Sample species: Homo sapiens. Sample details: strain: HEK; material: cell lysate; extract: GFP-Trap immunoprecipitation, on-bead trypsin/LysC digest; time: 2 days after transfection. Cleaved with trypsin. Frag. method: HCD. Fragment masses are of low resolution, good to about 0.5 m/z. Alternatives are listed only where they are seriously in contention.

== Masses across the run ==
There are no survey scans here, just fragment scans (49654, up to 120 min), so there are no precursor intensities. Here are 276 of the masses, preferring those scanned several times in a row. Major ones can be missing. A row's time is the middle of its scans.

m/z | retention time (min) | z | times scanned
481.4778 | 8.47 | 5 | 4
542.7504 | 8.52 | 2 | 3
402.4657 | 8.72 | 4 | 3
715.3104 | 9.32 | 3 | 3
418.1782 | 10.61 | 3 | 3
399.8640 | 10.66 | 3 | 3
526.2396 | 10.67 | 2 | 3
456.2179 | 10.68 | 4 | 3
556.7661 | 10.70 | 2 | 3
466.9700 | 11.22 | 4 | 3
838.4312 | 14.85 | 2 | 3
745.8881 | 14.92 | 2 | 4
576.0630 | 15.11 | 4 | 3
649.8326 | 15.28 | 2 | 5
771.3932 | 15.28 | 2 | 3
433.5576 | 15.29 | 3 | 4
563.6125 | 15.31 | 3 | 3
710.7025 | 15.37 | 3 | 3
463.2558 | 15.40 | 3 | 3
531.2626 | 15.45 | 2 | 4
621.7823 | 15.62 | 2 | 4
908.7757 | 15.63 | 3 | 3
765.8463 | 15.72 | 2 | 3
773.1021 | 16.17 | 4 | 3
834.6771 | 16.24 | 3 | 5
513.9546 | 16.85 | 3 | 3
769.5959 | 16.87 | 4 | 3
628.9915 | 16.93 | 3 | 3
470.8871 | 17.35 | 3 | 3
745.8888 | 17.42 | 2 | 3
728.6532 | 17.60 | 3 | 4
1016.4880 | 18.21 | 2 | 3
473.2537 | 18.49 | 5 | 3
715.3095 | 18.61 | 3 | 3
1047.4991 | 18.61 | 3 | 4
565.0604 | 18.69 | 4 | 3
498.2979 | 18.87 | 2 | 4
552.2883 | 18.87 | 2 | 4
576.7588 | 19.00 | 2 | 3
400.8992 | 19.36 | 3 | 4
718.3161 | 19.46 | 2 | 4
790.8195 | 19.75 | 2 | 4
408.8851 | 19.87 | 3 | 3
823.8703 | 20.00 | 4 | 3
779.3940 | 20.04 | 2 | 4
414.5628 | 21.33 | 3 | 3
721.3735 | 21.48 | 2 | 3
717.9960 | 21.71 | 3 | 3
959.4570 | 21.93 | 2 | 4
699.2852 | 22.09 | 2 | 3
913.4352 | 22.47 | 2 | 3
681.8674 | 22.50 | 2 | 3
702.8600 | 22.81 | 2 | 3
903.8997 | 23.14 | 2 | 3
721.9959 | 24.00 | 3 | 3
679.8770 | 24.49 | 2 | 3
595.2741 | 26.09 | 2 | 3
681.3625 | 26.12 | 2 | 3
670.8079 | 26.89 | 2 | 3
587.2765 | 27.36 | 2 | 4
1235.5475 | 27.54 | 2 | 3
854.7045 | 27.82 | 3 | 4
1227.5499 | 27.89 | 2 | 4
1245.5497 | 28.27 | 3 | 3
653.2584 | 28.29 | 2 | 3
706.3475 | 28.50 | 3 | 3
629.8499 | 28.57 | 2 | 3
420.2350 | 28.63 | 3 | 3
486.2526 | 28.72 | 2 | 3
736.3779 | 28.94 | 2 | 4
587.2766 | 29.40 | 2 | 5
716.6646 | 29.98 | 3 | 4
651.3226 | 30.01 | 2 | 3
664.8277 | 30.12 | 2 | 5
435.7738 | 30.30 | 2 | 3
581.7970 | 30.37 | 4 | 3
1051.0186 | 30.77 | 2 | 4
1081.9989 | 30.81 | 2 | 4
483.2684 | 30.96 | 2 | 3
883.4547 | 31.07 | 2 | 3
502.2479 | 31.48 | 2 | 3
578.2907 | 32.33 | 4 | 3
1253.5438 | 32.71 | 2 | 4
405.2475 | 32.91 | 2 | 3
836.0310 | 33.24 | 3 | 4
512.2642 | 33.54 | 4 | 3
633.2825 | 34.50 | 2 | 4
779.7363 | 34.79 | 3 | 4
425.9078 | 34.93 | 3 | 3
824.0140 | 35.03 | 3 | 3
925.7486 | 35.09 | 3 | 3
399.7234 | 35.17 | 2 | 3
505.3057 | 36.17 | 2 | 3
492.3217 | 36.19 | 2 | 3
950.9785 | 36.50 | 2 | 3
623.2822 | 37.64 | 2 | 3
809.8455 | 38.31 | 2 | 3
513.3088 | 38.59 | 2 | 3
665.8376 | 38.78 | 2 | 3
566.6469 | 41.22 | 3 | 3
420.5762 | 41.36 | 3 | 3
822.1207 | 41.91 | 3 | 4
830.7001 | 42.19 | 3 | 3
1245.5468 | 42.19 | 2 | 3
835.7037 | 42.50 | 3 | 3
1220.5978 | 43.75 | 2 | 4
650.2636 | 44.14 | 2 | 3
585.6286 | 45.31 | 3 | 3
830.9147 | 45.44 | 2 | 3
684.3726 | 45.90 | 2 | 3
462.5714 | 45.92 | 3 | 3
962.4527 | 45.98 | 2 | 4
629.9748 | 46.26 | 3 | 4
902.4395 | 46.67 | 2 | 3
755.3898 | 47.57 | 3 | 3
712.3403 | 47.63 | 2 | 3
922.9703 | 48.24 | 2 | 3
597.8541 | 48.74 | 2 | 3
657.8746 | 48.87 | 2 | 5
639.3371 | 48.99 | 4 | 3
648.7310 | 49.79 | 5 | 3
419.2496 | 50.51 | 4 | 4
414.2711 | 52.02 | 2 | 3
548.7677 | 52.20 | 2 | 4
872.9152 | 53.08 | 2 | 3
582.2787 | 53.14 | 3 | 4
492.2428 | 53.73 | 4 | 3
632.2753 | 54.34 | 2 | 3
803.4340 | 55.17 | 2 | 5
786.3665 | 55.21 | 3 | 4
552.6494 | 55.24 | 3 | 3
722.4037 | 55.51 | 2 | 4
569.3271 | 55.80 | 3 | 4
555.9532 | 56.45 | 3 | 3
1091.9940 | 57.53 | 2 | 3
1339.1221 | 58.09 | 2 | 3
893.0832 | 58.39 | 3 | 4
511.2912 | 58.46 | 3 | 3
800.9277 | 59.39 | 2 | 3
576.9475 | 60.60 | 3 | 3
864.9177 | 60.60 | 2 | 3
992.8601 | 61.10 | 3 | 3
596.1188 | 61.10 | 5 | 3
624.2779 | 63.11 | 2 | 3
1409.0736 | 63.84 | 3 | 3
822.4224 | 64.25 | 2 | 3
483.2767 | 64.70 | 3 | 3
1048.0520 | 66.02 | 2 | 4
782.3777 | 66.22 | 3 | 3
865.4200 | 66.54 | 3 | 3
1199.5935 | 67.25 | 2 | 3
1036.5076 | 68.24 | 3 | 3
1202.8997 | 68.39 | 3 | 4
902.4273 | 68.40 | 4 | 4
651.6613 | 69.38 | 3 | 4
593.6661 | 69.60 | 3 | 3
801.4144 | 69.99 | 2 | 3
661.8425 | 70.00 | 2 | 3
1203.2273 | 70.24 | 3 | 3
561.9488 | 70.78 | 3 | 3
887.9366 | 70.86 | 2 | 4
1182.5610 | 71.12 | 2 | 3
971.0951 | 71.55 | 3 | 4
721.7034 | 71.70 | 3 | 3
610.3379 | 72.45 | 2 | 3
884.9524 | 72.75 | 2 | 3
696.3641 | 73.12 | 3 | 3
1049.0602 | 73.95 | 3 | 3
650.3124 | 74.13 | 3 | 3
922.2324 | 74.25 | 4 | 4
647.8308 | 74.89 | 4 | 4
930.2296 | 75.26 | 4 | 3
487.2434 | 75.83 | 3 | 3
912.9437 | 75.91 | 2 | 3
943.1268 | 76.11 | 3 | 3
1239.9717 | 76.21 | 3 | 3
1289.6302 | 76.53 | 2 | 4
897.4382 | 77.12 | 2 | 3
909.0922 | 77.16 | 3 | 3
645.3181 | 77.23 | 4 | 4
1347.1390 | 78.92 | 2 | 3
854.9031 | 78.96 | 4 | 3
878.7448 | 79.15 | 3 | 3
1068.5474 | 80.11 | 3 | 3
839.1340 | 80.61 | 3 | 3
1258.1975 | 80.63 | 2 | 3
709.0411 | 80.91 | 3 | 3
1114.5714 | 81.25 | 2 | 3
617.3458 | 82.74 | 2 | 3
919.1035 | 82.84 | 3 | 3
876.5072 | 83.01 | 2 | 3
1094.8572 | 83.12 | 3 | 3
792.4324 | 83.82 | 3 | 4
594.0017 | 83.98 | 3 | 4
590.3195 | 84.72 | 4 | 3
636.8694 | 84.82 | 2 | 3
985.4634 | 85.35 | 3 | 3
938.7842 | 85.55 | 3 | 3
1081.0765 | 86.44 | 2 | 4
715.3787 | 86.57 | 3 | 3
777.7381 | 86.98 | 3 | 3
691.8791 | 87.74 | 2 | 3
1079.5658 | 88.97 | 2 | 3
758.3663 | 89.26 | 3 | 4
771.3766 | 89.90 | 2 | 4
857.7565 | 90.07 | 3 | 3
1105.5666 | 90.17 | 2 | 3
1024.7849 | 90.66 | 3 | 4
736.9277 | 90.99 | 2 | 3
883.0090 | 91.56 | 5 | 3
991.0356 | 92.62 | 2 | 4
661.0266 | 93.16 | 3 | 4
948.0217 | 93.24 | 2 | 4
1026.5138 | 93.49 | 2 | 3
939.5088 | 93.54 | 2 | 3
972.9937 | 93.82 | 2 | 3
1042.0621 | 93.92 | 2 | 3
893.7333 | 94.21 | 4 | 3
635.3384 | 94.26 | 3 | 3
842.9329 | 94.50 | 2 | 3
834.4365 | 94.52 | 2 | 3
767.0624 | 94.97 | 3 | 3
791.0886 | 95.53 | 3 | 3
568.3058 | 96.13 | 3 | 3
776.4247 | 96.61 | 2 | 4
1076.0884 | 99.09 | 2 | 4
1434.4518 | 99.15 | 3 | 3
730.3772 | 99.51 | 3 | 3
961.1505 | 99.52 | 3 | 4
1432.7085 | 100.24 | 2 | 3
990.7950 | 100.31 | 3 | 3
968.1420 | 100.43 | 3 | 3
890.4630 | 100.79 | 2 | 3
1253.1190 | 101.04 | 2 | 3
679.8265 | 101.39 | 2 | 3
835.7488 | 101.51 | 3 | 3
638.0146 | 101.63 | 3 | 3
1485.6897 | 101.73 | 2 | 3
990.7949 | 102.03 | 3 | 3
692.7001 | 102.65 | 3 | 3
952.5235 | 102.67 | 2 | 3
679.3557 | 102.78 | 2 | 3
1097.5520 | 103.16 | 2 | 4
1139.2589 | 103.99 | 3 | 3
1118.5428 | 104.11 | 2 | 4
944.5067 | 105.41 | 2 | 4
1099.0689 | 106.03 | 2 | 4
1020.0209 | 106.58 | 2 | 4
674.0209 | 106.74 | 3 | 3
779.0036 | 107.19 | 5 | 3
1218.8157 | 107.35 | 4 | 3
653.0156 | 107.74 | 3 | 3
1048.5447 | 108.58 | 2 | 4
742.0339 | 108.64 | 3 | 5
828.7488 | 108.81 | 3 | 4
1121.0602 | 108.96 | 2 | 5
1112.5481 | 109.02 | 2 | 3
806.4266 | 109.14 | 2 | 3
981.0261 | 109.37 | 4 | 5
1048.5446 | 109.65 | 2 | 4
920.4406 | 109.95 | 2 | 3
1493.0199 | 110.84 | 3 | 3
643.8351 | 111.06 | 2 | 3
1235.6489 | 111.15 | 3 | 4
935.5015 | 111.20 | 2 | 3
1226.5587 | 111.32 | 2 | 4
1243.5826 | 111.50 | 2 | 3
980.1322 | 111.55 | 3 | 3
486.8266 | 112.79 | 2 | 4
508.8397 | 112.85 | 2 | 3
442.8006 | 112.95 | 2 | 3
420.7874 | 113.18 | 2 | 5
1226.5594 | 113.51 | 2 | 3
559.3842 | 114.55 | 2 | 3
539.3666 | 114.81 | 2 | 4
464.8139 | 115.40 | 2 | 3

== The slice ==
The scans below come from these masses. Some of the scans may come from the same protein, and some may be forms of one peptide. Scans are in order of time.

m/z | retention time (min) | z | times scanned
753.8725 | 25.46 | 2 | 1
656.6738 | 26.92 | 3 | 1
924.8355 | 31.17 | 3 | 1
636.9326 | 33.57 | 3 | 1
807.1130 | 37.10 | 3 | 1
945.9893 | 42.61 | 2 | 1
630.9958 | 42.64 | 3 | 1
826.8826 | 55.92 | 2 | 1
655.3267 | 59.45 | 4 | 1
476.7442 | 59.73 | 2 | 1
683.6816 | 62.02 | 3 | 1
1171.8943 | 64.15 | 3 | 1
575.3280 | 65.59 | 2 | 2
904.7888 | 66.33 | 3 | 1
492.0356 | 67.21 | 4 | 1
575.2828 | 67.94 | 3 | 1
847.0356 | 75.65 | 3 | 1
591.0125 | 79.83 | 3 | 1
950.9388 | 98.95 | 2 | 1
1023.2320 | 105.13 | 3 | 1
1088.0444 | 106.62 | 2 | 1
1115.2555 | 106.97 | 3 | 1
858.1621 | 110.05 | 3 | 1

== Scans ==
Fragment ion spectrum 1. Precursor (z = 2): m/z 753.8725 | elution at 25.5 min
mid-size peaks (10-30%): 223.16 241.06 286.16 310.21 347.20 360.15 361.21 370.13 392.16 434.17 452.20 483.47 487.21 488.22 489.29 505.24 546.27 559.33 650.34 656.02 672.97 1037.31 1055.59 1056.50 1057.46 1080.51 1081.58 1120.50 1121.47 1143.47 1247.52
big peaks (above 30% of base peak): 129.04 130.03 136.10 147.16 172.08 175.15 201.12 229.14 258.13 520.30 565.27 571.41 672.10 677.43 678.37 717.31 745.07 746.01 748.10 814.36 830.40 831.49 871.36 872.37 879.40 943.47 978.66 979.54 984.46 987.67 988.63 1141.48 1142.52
Labelled peaks: 147.16 is y1; 361.21 is y3; 677.43 is y6; 814.36 is y7; 871.36 is y8; 984.46 is y9; 1055.59 is y10; 1142.52 is y11; 452.20 is b4; 830.40 is b8; 1247.52 is b12; 129.04 is y1-H2O; 347.20 is b3-H2O; 434.17 is b4-H2O; 505.24 is b5-H2O; 223.16 is a2; 745.07 is parent-H2O^2; 831.49 is b8 iso1; 872.37 is y8 iso1; 1056.50 is y10 iso1; 1143.47 is y11 iso1
Leading candidate: YSNSALGHVNCTIK (prob. 90%)
Source protein: Reticulon-4 (RTN4, Q9NQC3)

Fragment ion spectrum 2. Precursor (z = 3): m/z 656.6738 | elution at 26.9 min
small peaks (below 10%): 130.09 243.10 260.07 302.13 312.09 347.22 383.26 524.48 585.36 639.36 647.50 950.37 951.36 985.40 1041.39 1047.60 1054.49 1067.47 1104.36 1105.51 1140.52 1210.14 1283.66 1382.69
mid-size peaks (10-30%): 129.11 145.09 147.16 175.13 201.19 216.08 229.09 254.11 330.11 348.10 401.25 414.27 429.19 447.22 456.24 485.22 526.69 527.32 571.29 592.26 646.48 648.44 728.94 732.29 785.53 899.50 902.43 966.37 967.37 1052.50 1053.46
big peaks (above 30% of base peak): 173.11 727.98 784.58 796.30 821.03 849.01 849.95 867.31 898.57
Labelled peaks: 147.16 is y1; 414.27 is y4; 1047.60 is y9; 524.48 is y9^2; 646.48 is y11^2; 727.98 is y12^2; 784.58 is y13^2; 849.01 is y14^2; 898.57 is y15^2; 173.11 is b2; 401.25 is b4; 129.11 is y1-H2O; 229.09 is y2-NH3; 254.11 is b3-H2O; 383.26 is b4-H2O; 902.43 is b16-H2O^2; 145.09 is a2
Leading candidate: ATVELYEDRKEGYPAVK (prob. 99%)
Source protein: [Pyruvate dehydrogenase (acetyl-transferring)] kinase isozyme 3, mitochondrial (PDK3, Q15120)

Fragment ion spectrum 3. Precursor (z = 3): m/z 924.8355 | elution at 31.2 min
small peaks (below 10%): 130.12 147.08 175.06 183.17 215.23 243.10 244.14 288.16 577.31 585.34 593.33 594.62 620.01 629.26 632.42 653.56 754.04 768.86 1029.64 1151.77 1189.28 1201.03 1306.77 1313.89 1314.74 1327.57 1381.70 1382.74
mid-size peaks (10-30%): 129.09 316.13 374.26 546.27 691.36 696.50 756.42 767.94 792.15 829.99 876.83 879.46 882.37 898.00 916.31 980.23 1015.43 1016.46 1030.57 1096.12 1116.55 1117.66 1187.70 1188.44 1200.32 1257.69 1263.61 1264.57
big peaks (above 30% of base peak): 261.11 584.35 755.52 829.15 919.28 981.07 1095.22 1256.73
Labelled peaks: 147.08 is y1; 261.11 is y2; 374.26 is y3; 584.35 is y5; 1015.43 is y9; 1116.55 is y10; 1263.61 is y11; 632.42 is y11^2; 696.50 is y12^2; 754.04 is y13^2; 767.94 is y21^3; 243.10 is b2; 577.31 is b11^2; 1381.70 is b13; 691.36 is b13^2; 755.52 is b14^2; 829.15 is b15^2; 1095.22 is b20^2; 1200.32 is b22^2; 1256.73 is b23^2; 1313.89 is b24^2; 129.09 is y1-H2O; 882.37 is b8-H2O; 244.14 is y4^2 or y2-NH3; 879.46 is b16^2 or y16-H2O^2; 585.34 is y5 iso1; 1016.46 is y9 iso1; 1117.66 is y10 iso1; 1264.57 is y11 iso1; 1382.74 is b13 iso1
Leading candidate: LENDGSRKPGVIDKFTSDTKPIINK (prob. 99%)
Source protein: Nuclear pore complex protein Nup93 (NUP93, Q8N1F7)

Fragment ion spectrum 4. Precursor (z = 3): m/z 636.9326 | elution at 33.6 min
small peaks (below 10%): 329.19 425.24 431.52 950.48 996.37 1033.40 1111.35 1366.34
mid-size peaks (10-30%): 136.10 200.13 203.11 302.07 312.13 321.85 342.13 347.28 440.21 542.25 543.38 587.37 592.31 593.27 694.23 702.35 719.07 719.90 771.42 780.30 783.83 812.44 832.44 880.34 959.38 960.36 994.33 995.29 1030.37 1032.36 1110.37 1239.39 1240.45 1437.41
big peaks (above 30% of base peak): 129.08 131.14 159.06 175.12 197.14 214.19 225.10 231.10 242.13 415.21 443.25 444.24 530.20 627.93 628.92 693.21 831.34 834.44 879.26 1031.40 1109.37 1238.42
Labelled peaks: 175.12 is y1; 312.13 is y2; 415.21 is y3; 530.20 is y4; 693.21 is y5; 347.28 is y5^2; 879.26 is y6; 440.21 is y6^2; 994.33 is y7; 1109.37 is y8; 1238.42 is y9; 1437.41 is y11; 719.07 is y11^2; 783.83 is y12^2; 834.44 is y13^2; 242.13 is b2; 1030.37 is b9; 225.10 is b2-NH3; 214.19 is a2; 136.10 is imm(Y); 159.06 is imm(W); 694.23 is y5 iso1; 880.34 is y6 iso1; 995.29 is y7 iso1; 1110.37 is y8 iso1; 1239.39 is y9 iso1
Leading candidate: LQTEAQEDDWYDCHR (prob. 90%)
Source protein: Probable ATP-dependent RNA helicase DDX20 (DDX20, Q9UHI6)

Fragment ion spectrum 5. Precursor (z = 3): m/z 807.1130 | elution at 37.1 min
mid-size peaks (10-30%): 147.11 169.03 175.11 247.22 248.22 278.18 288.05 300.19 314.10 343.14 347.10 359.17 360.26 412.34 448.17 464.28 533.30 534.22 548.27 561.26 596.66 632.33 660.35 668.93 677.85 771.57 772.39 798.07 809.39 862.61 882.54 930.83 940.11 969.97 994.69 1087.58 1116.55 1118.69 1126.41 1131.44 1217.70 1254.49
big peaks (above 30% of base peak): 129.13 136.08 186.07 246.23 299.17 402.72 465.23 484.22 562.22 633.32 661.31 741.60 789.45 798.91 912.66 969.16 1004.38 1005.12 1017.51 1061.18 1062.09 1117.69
Labelled peaks: 147.11 is y1; 633.32 is y5; 1087.58 is y9; 741.60 is y12^2; 912.66 is y15^2; 969.16 is y16^2; 1004.38 is y17^2; 1061.18 is y18^2; 1117.69 is y19^2; 186.07 is b2; 299.17 is b3; 412.34 is b4; 129.13 is y1-H2O; 359.17 is y3-NH3; 169.03 is b2-NH3; 465.23 is b5-H2O; 596.66 is b16^3 or b6
Leading candidate: GQLLALTIQHEKPDLEEQKTK (prob. 99%)
Source protein: Cytoplasmic dynein 2 heavy chain 1 (DYNC2H1, Q8NCM8)

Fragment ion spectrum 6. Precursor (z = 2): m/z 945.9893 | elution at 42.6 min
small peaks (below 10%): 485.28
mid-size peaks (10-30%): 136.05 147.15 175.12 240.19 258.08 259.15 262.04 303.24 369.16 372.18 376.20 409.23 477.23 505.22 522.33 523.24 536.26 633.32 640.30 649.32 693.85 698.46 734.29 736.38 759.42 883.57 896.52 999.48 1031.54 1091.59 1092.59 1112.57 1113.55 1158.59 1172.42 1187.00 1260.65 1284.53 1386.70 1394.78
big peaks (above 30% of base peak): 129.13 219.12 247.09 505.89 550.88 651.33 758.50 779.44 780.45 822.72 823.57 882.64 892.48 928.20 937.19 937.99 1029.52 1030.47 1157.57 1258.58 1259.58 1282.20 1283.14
Labelled peaks: 175.12 is y1; 262.04 is y2; 409.23 is y3; 522.33 is y4; 651.33 is y5; 779.44 is y6; 892.48 is y7; 1029.52 is y8; 1157.57 is y9; 1258.58 is y10; 1386.70 is y11; 693.85 is y11^2; 758.50 is y12^2; 896.52 is y14^2; 247.09 is b2; 376.20 is b3; 505.22 is b4; 633.32 is b5; 734.29 is b6; 999.48 is b8; 1112.57 is b9; 219.12 is a2; 477.23 is a4; 937.19 is parent-H2O^2; 1030.47 is y8 iso1; 1113.55 is b9 iso1; 1158.59 is y9 iso1; 1259.58 is y10 iso1
Leading candidate: VFEEKTQHLQELFSR (prob. 99%)
Source protein: Probable ATP-dependent RNA helicase DDX20 (DDX20, Q9UHI6)

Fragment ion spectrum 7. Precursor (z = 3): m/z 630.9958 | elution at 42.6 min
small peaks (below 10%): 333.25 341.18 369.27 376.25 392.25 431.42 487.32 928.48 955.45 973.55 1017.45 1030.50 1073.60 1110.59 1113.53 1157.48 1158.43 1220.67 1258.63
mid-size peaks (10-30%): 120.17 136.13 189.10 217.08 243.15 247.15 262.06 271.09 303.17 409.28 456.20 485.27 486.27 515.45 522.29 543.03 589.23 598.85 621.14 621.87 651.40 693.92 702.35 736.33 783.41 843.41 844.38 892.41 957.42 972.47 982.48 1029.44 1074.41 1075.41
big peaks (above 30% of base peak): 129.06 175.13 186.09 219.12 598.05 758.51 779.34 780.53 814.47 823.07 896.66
Same neutral mass as scan 6, in a different charge state and at about the same time. The peaks in common include scan 6's y6, y7, y8, y9, y10, y11^2, y12^2 and y14^2.
Labelled peaks: 175.13 is y1; 262.06 is y2; 409.28 is y3; 522.29 is y4; 651.40 is y5; 779.34 is y6; 892.41 is y7; 1029.44 is y8; 515.45 is y8^2; 1157.48 is y9; 1258.63 is y10; 693.92 is y11^2; 758.51 is y12^2; 823.07 is y13^2; 896.66 is y14^2; 598.05 is y14^3; 247.15 is b2; 376.25 is b3; 392.25 is y3-NH3; 982.48 is b8-NH3; 219.12 is a2; 621.14 is b10^2 or y10-H2O^2; 120.17 is imm(F); 1030.50 is y8 iso1; 1158.43 is y9 iso1
Leading candidate: VFEEKTQHLQELFSR (prob. 99%)
Source protein: Probable ATP-dependent RNA helicase DDX20 (DDX20, Q9UHI6)

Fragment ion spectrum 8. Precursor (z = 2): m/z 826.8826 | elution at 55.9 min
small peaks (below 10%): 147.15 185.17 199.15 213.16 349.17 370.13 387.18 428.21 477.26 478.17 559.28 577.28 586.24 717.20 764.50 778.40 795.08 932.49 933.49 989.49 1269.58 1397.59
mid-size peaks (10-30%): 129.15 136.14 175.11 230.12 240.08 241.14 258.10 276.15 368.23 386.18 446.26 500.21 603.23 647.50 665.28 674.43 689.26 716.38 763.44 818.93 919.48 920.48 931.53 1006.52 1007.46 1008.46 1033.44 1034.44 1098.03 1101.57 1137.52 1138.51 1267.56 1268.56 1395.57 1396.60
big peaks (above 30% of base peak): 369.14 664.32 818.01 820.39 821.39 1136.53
Labelled peaks: 175.11 is y1; 276.15 is y2; 446.26 is y4; 577.28 is y5; 664.32 is y6; 763.44 is y7; 820.39 is y8; 919.48 is y9; 1033.44 is y10; 1136.53 is y11; 1267.56 is y12; 1395.57 is y13; 258.10 is b2; 386.18 is b3; 989.49 is b9; 428.21 is y4-H2O; 559.28 is y5-H2O; 240.08 is b2-H2O; 368.23 is b3-H2O; 369.14 is b3-NH3; 500.21 is b4-NH3; 603.23 is b5-NH3; 230.12 is a2; 818.01 is parent-H2O^2; 370.13 is b3-NH3 iso1; 665.28 is y6 iso1; 821.39 is y8 iso1; 920.48 is y9 iso1; 1034.44 is y10 iso1; 1137.52 is y11 iso1; 1268.56 is y12 iso1; 1396.60 is y13 iso1
Leading candidate: QEQMCNVGVSMGLTR (prob. 90%)
Source protein: Guanine nucleotide-binding protein-like 3 (GNL3, Q9BVP2)

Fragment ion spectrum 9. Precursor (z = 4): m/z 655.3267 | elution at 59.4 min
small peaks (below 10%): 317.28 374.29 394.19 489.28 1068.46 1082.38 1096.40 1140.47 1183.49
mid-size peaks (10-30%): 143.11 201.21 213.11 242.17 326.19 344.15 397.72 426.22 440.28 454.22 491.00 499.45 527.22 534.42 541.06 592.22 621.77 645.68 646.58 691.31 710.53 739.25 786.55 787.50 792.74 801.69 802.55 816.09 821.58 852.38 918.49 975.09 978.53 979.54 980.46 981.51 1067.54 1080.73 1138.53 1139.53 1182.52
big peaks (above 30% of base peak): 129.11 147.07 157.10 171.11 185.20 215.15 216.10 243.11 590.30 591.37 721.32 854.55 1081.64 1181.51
Labelled peaks: 147.07 is y1; 1181.51 is y10; 591.37 is y10^2; 854.55 is y15^2; 918.49 is y16^2; 975.09 is y17^2; 721.32 is y19^3; 1138.53 is y20^2; 243.11 is b2; 344.15 is b3; 129.11 is y1-H2O; 326.19 is b3-H2O; 710.53 is b13-H2O^2; 215.15 is a2; 527.22 is a5; 1067.54 is y9-NH3 or a10; 1182.52 is y10 iso1
Leading candidate: LETNPDIKPSNVEPMEKEFGLCK (prob. 90%)
Source protein: Guanine nucleotide-binding protein-like 3 (GNL3, Q9BVP2)

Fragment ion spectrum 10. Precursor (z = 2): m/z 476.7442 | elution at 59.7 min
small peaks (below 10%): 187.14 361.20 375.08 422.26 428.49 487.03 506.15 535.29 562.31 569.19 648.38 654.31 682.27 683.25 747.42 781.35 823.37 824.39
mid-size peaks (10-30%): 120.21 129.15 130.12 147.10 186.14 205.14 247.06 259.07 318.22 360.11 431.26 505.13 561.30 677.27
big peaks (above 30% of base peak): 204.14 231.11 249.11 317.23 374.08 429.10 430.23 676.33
Labelled peaks: 147.10 is y1; 204.14 is y2; 317.23 is y3; 430.23 is y4; 561.30 is y5; 676.33 is y6; 823.37 is y7; 129.15 is y1-H2O; 186.14 is y2-H2O; 259.07 is b2-H2O; 374.08 is b3-H2O; 505.13 is b4-H2O; 249.11 is a2; 120.21 is imm(F); 375.08 is b3-H2O iso1; 431.26 is y4 iso1; 562.31 is y5 iso1; 677.27 is y6 iso1; 824.39 is y7 iso1
Leading candidate: EFDMILGK (prob. 99%)
Source protein: Nuclear pore complex protein Nup93 (NUP93, Q8N1F7)

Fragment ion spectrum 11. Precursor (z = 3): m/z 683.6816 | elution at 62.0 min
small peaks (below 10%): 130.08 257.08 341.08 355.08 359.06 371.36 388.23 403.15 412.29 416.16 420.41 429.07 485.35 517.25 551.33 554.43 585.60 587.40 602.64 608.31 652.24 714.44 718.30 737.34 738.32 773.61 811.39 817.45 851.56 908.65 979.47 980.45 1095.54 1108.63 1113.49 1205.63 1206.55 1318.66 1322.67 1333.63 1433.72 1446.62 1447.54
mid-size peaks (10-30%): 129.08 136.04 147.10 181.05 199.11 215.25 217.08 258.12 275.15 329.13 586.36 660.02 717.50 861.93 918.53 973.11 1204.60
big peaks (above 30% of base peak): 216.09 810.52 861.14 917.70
Labelled peaks: 147.10 is y1; 275.15 is y2; 388.23 is y3; 551.33 is y4; 608.31 is y5; 737.34 is y6; 979.47 is y8; 554.43 is y9^2; 1204.60 is y10; 1318.66 is y11; 660.02 is y11^2; 1433.72 is y12; 717.50 is y12^2; 810.52 is y13^2; 861.14 is y14^2; 917.70 is y15^2; 216.09 is b2; 329.13 is b3; 129.08 is y1-H2O; 257.08 is y2-H2O; 258.12 is y2-NH3; 908.65 is y15-H2O^2; 199.11 is b2-NH3; 412.29 is b4-H2O; 817.45 is a7; 136.04 is imm(Y); 980.45 is y8 iso1; 1205.63 is y10 iso1
Leading candidate: SQITWDNPKELEGYIQK (prob. 99%)
Source protein: Cytoplasmic dynein 2 heavy chain 1 (DYNC2H1, Q8NCM8)

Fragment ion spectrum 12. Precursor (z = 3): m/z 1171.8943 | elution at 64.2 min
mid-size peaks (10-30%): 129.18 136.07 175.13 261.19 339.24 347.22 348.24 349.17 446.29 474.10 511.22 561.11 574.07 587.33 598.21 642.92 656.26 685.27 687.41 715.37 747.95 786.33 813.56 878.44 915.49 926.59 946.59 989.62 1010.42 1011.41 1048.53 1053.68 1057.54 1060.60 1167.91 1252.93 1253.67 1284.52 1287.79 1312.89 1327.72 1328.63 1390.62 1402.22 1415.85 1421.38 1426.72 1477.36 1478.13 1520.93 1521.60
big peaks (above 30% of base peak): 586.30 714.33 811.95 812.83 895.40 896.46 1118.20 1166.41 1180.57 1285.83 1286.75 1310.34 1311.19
Labelled peaks: 261.19 is y2; 348.24 is y3; 511.22 is y4; 598.21 is y5; 685.27 is y6; 895.40 is y8; 1010.42 is y9; 1180.57 is y11; 946.59 is y17^2; 1312.89 is y23^2; 1477.36 is y26^2; 1520.93 is y27^2; 474.10 is b3; 561.11 is b4; 1284.52 is b10; 642.92 is b10^2; 747.95 is b12^2; 811.95 is b13^2; 989.62 is b16^2; 1053.68 is b17^2; 1118.20 is b18^2; 1167.91 is b19^2; 1310.34 is b22^2; 878.44 is y8-NH3; 1390.62 is y13-H2O; 656.26 is b5-H2O; 136.07 is imm(Y); 896.46 is y8 iso1
Leading candidate: (+42.01)-MYHSLSETRHPLQPEEQEVGIDPLSSYSNK (prob. 99%)
Source protein: TBC1 domain family member 5 (TBC1D5, Q92609)

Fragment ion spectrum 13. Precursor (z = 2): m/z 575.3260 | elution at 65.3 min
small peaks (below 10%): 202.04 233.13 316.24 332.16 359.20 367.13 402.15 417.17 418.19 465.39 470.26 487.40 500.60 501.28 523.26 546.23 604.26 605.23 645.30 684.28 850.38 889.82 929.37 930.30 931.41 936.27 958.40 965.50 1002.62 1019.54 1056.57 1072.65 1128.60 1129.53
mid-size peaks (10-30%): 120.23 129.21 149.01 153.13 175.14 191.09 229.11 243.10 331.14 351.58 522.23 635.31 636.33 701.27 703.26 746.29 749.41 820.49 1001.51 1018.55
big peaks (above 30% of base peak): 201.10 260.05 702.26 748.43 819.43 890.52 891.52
Labelled peaks: 175.14 is y1; 359.20 is y3; 522.23 is y4; 635.31 is y5; 748.43 is y6; 819.43 is y7; 890.52 is y8; 1018.55 is y9; 260.05 is b2; 331.14 is b3; 402.15 is b4; 1001.51 is y9-NH3; 243.10 is b2-NH3; 958.40 is b9-NH3; 523.26 is y4 iso1; 636.33 is y5 iso1; 749.41 is y6 iso1; 820.49 is y7 iso1; 891.52 is y8 iso1; 1002.62 is y9-NH3 iso1; 1019.54 is y9 iso1
Leading candidate: MQAALLYALR (prob. 99%)
Source protein: Sestrin-2 (SESN2, P58004)

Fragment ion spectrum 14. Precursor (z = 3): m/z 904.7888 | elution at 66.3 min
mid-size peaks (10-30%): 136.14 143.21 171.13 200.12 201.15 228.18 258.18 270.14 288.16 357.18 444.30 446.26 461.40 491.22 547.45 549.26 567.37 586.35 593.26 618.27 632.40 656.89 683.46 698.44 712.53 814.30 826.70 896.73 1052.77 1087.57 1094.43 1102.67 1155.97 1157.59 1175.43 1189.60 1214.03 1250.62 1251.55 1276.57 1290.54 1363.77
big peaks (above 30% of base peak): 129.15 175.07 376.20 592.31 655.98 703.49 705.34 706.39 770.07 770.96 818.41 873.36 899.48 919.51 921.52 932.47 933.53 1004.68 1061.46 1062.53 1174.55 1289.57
Labelled peaks: 175.07 is y1; 376.20 is y3; 491.22 is y4; 592.31 is y5; 705.34 is y6; 818.41 is y7; 932.47 is y8; 1061.46 is y9; 1174.55 is y10; 1289.57 is y11; 896.73 is y16^2; 171.13 is b2; 567.37 is b5; 921.52 is b9; 461.40 is b9^2; 547.45 is b11^2; 655.98 is b13^2; 712.53 is b14^2; 770.07 is b15^2; 826.70 is b16^2; 632.40 is b18^3; 1004.68 is b19^2; 1157.59 is y10-NH3; 549.26 is b5-H2O; 703.49 is b14-H2O^2; 1102.67 is b21-H2O^2; 593.26 is y5 iso1; 706.39 is y6 iso1; 933.53 is y8 iso1; 1062.53 is y9 iso1; 1175.43 is y10 iso1; 1290.54 is y11 iso1
Leading candidate: VAMKHPSAVTACNLDLENLITDSNR (prob. 90%)
Source protein: Coatomer subunit gamma-2 (COPG2, Q9UBF2)

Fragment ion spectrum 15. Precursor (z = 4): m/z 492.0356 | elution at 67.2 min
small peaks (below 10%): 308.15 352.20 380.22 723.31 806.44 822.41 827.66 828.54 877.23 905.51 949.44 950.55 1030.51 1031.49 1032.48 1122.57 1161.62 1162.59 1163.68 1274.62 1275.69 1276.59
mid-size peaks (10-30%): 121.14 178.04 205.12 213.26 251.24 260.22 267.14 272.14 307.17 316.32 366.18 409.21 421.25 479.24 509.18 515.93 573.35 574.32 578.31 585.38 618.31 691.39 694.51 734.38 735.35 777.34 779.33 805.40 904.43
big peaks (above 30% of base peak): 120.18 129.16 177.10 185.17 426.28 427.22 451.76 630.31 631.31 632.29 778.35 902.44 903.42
Labelled peaks: 421.25 is y3; 631.31 is y5; 316.32 is y5^2; 734.38 is y6; 805.40 is y7; 902.44 is y8; 451.76 is y8^2; 1030.51 is y9; 1161.62 is y10; 1274.62 is y11; 694.51 is y12^2; 509.18 is y13^3; 827.66 is y14^2; 877.23 is y15^2; 618.31 is y16^3; 213.26 is b2; 578.31 is b5; 691.39 is b6; 185.17 is a2; 515.93 is y9^2 or b14^3; 120.18 is imm(F); 632.29 is y5 iso1; 735.35 is y6 iso1; 806.44 is y7 iso1; 903.42 is y8 iso1; 1031.49 is y9 iso1; 1162.59 is y10 iso1; 1275.69 is y11 iso1
Leading candidate: IVVEHIIMKPACPLFVR (prob. 90%)
Source protein: Transmembrane protein 33 (TMEM33, P57088)

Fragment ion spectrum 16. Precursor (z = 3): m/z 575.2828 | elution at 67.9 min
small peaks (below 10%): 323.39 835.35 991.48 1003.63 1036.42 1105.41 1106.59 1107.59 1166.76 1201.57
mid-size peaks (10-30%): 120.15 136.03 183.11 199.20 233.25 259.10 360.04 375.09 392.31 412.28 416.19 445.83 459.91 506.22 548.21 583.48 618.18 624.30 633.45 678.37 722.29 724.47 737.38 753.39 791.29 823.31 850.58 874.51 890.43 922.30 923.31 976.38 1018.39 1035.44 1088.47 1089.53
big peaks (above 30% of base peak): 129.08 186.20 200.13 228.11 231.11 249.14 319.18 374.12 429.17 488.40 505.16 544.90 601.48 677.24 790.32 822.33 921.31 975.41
Relative to scan 10, this peptide measures about 771.35 Da heavier. Moved by the same mass: scan 10's y2 to 975.41 (y9 here), y3 to 1088.47 (y10 here), y4 to 1201.57 (y11 here).
Labelled peaks: 319.18 is y3; 548.21 is y5; 677.24 is y6; 790.32 is y7; 459.91 is y8^2; 975.41 is y9; 488.40 is y9^2; 1088.47 is y10; 544.90 is y10^2; 1201.57 is y11; 601.48 is y11^2; 724.47 is y13^2; 416.19 is y4-H2O; 259.10 is b2-H2O; 374.12 is b3-H2O; 505.16 is b4-H2O; 618.18 is b5-H2O; 249.14 is a2; 120.15 is imm(F); 375.09 is b3-H2O iso1; 678.37 is y6 iso1; 791.29 is y7 iso1; 976.38 is y9 iso1; 1089.53 is y10 iso1
Leading candidate: EFDMILGKLENDGSR (prob. 99%)
Source protein: Nuclear pore complex protein Nup93 (NUP93, Q8N1F7)

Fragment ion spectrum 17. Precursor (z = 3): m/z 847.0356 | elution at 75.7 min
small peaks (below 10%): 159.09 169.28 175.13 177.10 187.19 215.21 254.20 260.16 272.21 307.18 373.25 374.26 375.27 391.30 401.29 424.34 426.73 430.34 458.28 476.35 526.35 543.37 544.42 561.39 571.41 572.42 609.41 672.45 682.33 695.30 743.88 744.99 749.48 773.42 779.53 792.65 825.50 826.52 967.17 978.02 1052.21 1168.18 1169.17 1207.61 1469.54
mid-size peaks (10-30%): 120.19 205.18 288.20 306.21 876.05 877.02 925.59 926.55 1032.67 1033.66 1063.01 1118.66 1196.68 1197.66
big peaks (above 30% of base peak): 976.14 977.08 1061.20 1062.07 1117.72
Labelled peaks: 175.13 is y1; 743.88 is y12^2; 825.50 is y13^2; 876.05 is y14^2; 925.59 is y15^2; 976.14 is y16^2; 1032.67 is y17^2; 1061.20 is y18^2; 1168.18 is y20^2; 1196.68 is y21^2; 205.18 is b2; 476.35 is b5; 792.65 is b15^2; 187.19 is b2-H2O; 401.29 is b4-H2O; 458.28 is b5-H2O; 571.41 is b6-H2O; 672.45 is b7-H2O; 177.10 is a2; 391.30 is a4; 288.20 is b3-H2O or y2-H2O; 306.21 is y2 or b3; 1117.72 is y19^2 or b20^2; 120.19 is imm(F); 572.42 is b6-H2O iso1
Leading candidate: FGTLGLTVTYCCRGE[-18.0106]EENM[+15.9949]MMR (prob. 15%); or FGTLGLTVTYCCRGEEE[-18.0106]NM[+15.9949]MMR (prob. 10%); or FGTLGLTVTYCCRGEE[-18.0106]ENM[+15.9949]MMR (prob. 10%)
Source protein: Probable ATP-dependent RNA helicase DDX20 (DDX20, Q9UHI6), if the peptide is right

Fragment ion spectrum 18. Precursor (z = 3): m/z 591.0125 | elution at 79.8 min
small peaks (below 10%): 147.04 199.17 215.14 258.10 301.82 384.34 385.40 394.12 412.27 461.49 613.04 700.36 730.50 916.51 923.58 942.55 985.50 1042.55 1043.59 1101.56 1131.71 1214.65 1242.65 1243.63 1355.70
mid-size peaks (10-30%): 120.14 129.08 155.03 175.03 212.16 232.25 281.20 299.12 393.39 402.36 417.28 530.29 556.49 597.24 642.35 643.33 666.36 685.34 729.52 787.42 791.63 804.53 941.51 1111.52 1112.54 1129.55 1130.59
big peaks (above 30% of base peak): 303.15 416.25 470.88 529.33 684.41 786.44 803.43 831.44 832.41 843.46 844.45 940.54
Labelled peaks: 175.03 is y1; 232.25 is y2; 303.15 is y3; 416.25 is y4; 529.33 is y5; 642.35 is y6; 729.52 is y7; 786.44 is y8; 843.46 is y9; 940.54 is y10; 470.88 is y10^2; 597.24 is b5; 299.12 is b5^2; 684.41 is b6; 831.44 is b7; 985.50 is b9; 1042.55 is b10; 1129.55 is b11; 1242.65 is b12; 1355.70 is b13; 215.14 is y2-NH3; 923.58 is y10-NH3; 666.36 is b6-H2O; 1111.52 is b11-H2O; 556.49 is b11-H2O^2; 613.04 is b12-H2O^2; 803.43 is a7; 120.14 is imm(F); 417.28 is y4 iso1; 530.29 is y5 iso1; 643.33 is y6 iso1; 685.34 is b6 iso1; 730.50 is y7 iso1; 787.42 is y8 iso1; 832.41 is b7 iso1; 844.45 is y9 iso1; 941.51 is y10 iso1; 1043.59 is b10 iso1; 1112.54 is b11-H2O iso1; 1130.59 is b11 iso1
Leading candidate: IDRVLSFPGGSLLLAGR (prob. 99%)
Source protein: Cytoplasmic dynein 2 heavy chain 1 (DYNC2H1, Q8NCM8)

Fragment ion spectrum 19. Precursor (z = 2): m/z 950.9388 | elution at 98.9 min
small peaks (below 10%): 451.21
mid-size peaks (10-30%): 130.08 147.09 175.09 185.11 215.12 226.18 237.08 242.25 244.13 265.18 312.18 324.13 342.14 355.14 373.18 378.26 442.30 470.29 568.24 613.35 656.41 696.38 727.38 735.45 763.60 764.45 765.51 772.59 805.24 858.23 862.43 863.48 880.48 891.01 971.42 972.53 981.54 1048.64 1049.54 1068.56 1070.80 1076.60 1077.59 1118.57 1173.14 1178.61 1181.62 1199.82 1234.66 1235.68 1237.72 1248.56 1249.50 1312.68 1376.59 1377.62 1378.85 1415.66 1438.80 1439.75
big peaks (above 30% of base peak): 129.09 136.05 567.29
Labelled peaks: 175.09 is y1; 613.35 is y4; 727.38 is y5; 858.23 is y6; 971.42 is y7; 1118.57 is y8; 1376.59 is y10; 265.18 is b2; 378.26 is b3; 237.08 is a2; 136.05 is imm(Y); 1377.62 is y10 iso1
Leading candidate: TYLFEEFLMNWHDR (prob. 99%)
Source protein: Cytoplasmic dynein 2 heavy chain 1 (DYNC2H1, Q8NCM8)

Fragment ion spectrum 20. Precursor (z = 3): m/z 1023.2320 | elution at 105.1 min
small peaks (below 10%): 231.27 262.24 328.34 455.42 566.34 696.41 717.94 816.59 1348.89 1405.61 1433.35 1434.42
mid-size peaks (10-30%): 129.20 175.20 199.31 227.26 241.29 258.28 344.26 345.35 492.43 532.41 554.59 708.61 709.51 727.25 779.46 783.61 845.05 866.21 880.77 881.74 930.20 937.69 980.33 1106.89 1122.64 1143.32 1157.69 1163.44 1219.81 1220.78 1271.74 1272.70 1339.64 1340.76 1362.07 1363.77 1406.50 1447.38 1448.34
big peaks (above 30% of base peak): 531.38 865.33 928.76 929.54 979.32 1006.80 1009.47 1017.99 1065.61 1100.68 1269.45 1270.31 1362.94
Labelled peaks: 175.20 is y1; 345.35 is y3; 783.61 is y7; 727.25 is y13^2; 865.33 is y15^2; 1006.80 is y18^2; 1106.89 is y20^2; 1163.44 is y21^2; 1219.81 is y22^2; 1269.45 is y23^2; 937.69 is y26^3; 258.28 is b2; 531.38 is b5; 1339.64 is b13; 1143.32 is b21^2; 1447.38 is b27^2; 328.34 is y3-NH3; 1348.89 is y12-NH3; 241.29 is b2-NH3; 532.41 is b5 iso1; 1340.76 is b13 iso1
Leading candidate: TRTGDVLLAEPADFESLLLSRPVLEGLR (prob. 90%)
Source protein: Probable ATP-dependent RNA helicase DDX20 (DDX20, Q9UHI6)

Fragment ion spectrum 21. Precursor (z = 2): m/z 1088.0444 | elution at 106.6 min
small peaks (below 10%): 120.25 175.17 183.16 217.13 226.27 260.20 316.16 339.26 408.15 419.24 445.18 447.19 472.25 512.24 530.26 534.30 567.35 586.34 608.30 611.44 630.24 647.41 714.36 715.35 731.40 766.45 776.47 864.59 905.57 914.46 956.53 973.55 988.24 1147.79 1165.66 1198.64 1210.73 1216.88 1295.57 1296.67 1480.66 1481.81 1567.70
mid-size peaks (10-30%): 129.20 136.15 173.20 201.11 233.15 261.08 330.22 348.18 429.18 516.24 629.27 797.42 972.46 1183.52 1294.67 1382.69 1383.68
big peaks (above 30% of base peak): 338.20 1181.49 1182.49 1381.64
Labelled peaks: 175.17 is y1; 338.20 is y2; 956.53 is y8; 1181.49 is y10; 1294.67 is y11; 1381.64 is y12; 1480.66 is y13; 1567.70 is y14; 914.46 is y16^2; 988.24 is y17^2; 201.11 is b2; 348.18 is b3; 445.18 is b4; 608.30 is b5; 905.57 is y16-H2O^2; 183.16 is b2-H2O; 330.22 is b3-H2O; 776.47 is b7-H2O; 173.20 is a2; 120.25 is imm(F); 136.15 is imm(Y); 1182.49 is y10 iso1; 1295.57 is y11 iso1; 1382.69 is y12 iso1; 1481.81 is y13 iso1
Leading candidate: SIFPYSVSLPQSCSILDYR (prob. 90%)
Source protein: Cytoplasmic dynein 2 heavy chain 1 (DYNC2H1, Q8NCM8)

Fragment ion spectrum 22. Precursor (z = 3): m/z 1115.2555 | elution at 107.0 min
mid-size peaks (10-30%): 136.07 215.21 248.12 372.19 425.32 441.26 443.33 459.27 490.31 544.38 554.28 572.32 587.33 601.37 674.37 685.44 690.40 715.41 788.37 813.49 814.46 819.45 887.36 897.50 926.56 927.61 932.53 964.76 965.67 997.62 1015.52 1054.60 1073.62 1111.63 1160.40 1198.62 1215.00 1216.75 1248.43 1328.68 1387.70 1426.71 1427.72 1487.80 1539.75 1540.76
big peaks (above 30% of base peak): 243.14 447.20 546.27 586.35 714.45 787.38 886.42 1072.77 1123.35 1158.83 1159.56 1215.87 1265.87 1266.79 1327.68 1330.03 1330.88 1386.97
Labelled peaks: 248.12 is y2; 490.31 is y4; 690.40 is y6; 819.45 is y7; 932.53 is y8; 1072.77 is y19^2; 1123.35 is y20^2; 1158.83 is y21^2; 1215.00 is y22^2; 1265.87 is y23^2; 1330.03 is y24^2; 1386.97 is y25^2; 243.14 is b2; 372.19 is b3; 459.27 is b4; 572.32 is b5; 685.44 is b6; 1327.68 is b24^2; 441.26 is b4-H2O; 554.28 is b5-H2O; 897.50 is b8-H2O; 1539.75 is b28-H2O^2; 215.21 is a2; 544.38 is a5; 1387.70 is a13
Leading candidate: LEESLLETLATSQGNILENKDLIESLNQTK (prob. 99%)
Source protein: Cytoplasmic dynein 2 heavy chain 1 (DYNC2H1, Q8NCM8)

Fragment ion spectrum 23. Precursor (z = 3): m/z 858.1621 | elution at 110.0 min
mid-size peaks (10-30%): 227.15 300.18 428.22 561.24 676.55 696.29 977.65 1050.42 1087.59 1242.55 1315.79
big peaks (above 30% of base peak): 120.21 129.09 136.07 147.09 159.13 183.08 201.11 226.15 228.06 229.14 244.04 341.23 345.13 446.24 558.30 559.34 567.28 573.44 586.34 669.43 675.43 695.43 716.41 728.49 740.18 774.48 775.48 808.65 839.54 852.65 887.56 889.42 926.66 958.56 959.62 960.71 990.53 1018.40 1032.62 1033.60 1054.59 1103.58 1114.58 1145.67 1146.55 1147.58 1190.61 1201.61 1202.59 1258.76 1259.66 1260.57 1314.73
Labelled peaks: 147.09 is y1; 561.24 is y5; 675.43 is y6; 774.48 is y7; 887.56 is y8; 958.56 is y9; 1201.61 is y11; 1314.73 is y12; 1032.62 is b10; 1145.67 is b11; 573.44 is b11^2; 1258.76 is b12; 129.09 is y1-H2O; 1087.59 is y10 or y21^2; 136.07 is imm(Y); 676.55 is y6 iso1; 959.62 is y9 iso1; 1033.60 is b10 iso1; 1146.55 is b11 iso1; 1202.59 is y11 iso1; 1259.66 is b12 iso1; 1315.79 is y12 iso1
Leading candidate: LREVGYSGLGLLLNEALVNTSLIK (prob. 99%)
Source protein: Neurobeachin-like protein 1 (NBEAL1, Q6ZS30)

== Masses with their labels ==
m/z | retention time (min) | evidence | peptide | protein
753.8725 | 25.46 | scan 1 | YSNSALGHVNCTIK | RTN4
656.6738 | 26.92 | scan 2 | ATVELYEDRKEGYPAVK | PDK3
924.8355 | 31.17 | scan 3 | LENDGSRKPGVIDKFTSDTKPIINK | NUP93
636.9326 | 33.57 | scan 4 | LQTEAQEDDWYDCHR | DDX20
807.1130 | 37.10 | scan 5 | GQLLALTIQHEKPDLEEQKTK | DYNC2H1
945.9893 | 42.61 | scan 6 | VFEEKTQHLQELFSR | DDX20
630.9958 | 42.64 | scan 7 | VFEEKTQHLQELFSR | DDX20
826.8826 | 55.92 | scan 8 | QEQMCNVGVSMGLTR | GNL3
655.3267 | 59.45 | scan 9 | LETNPDIKPSNVEPMEKEFGLCK | GNL3
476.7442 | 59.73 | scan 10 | EFDMILGK | NUP93
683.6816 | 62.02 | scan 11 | SQITWDNPKELEGYIQK | DYNC2H1
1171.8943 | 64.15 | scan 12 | (+42.01)-MYHSLSETRHPLQPEEQEVGIDPLSSYSNK | TBC1D5
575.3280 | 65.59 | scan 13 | MQAALLYALR | SESN2
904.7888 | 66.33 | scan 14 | VAMKHPSAVTACNLDLENLITDSNR | COPG2
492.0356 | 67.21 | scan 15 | IVVEHIIMKPACPLFVR | TMEM33
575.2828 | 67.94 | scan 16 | EFDMILGKLENDGSR | NUP93
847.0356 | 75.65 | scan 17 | FGTLGLTVTYCCRGE[-18.0106]EENM[+15.9949]MMR (only a guess) | DDX20, if the peptide is right
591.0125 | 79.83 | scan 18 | IDRVLSFPGGSLLLAGR | DYNC2H1
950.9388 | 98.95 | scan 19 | TYLFEEFLMNWHDR | DYNC2H1
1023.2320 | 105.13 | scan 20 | TRTGDVLLAEPADFESLLLSRPVLEGLR | DDX20
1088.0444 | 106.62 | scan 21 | SIFPYSVSLPQSCSILDYR | DYNC2H1
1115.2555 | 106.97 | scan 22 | LEESLLETLATSQGNILENKDLIESLNQTK | DYNC2H1
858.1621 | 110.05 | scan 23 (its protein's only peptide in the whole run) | LREVGYSGLGLLLNEALVNTSLIK | NBEAL1 (rests on one peptide)

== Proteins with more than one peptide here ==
- Scans 3, 10 and 16: 3 peptides of Nuclear pore complex protein Nup93 (NUP93, Q8N1F7). These scans cover residues 579-611 of its 819 residues.
- Scans 4, 6, 7 and 20: 3 peptides of Probable ATP-dependent RNA helicase DDX20 (DDX20, Q9UHI6). These scans cover residues 51-78, 292-306 and 746-760 of its 824 residues. Scan 17 may belong here too.
- Scans 5, 11, 18, 19, 21 and 22: 6 peptides of Cytoplasmic dynein 2 heavy chain 1 (DYNC2H1, Q8NCM8). These scans cover residues 661-677, 1156-1169, 2640-2656, 3401-3421, 3436-3465 and 3963-3981 of its 4307 residues.
- Scans 8 and 9: 2 peptides of Guanine nucleotide-binding protein-like 3 (GNL3, Q9BVP2). These scans cover residues 92-114 and 276-290 of its 549 residues.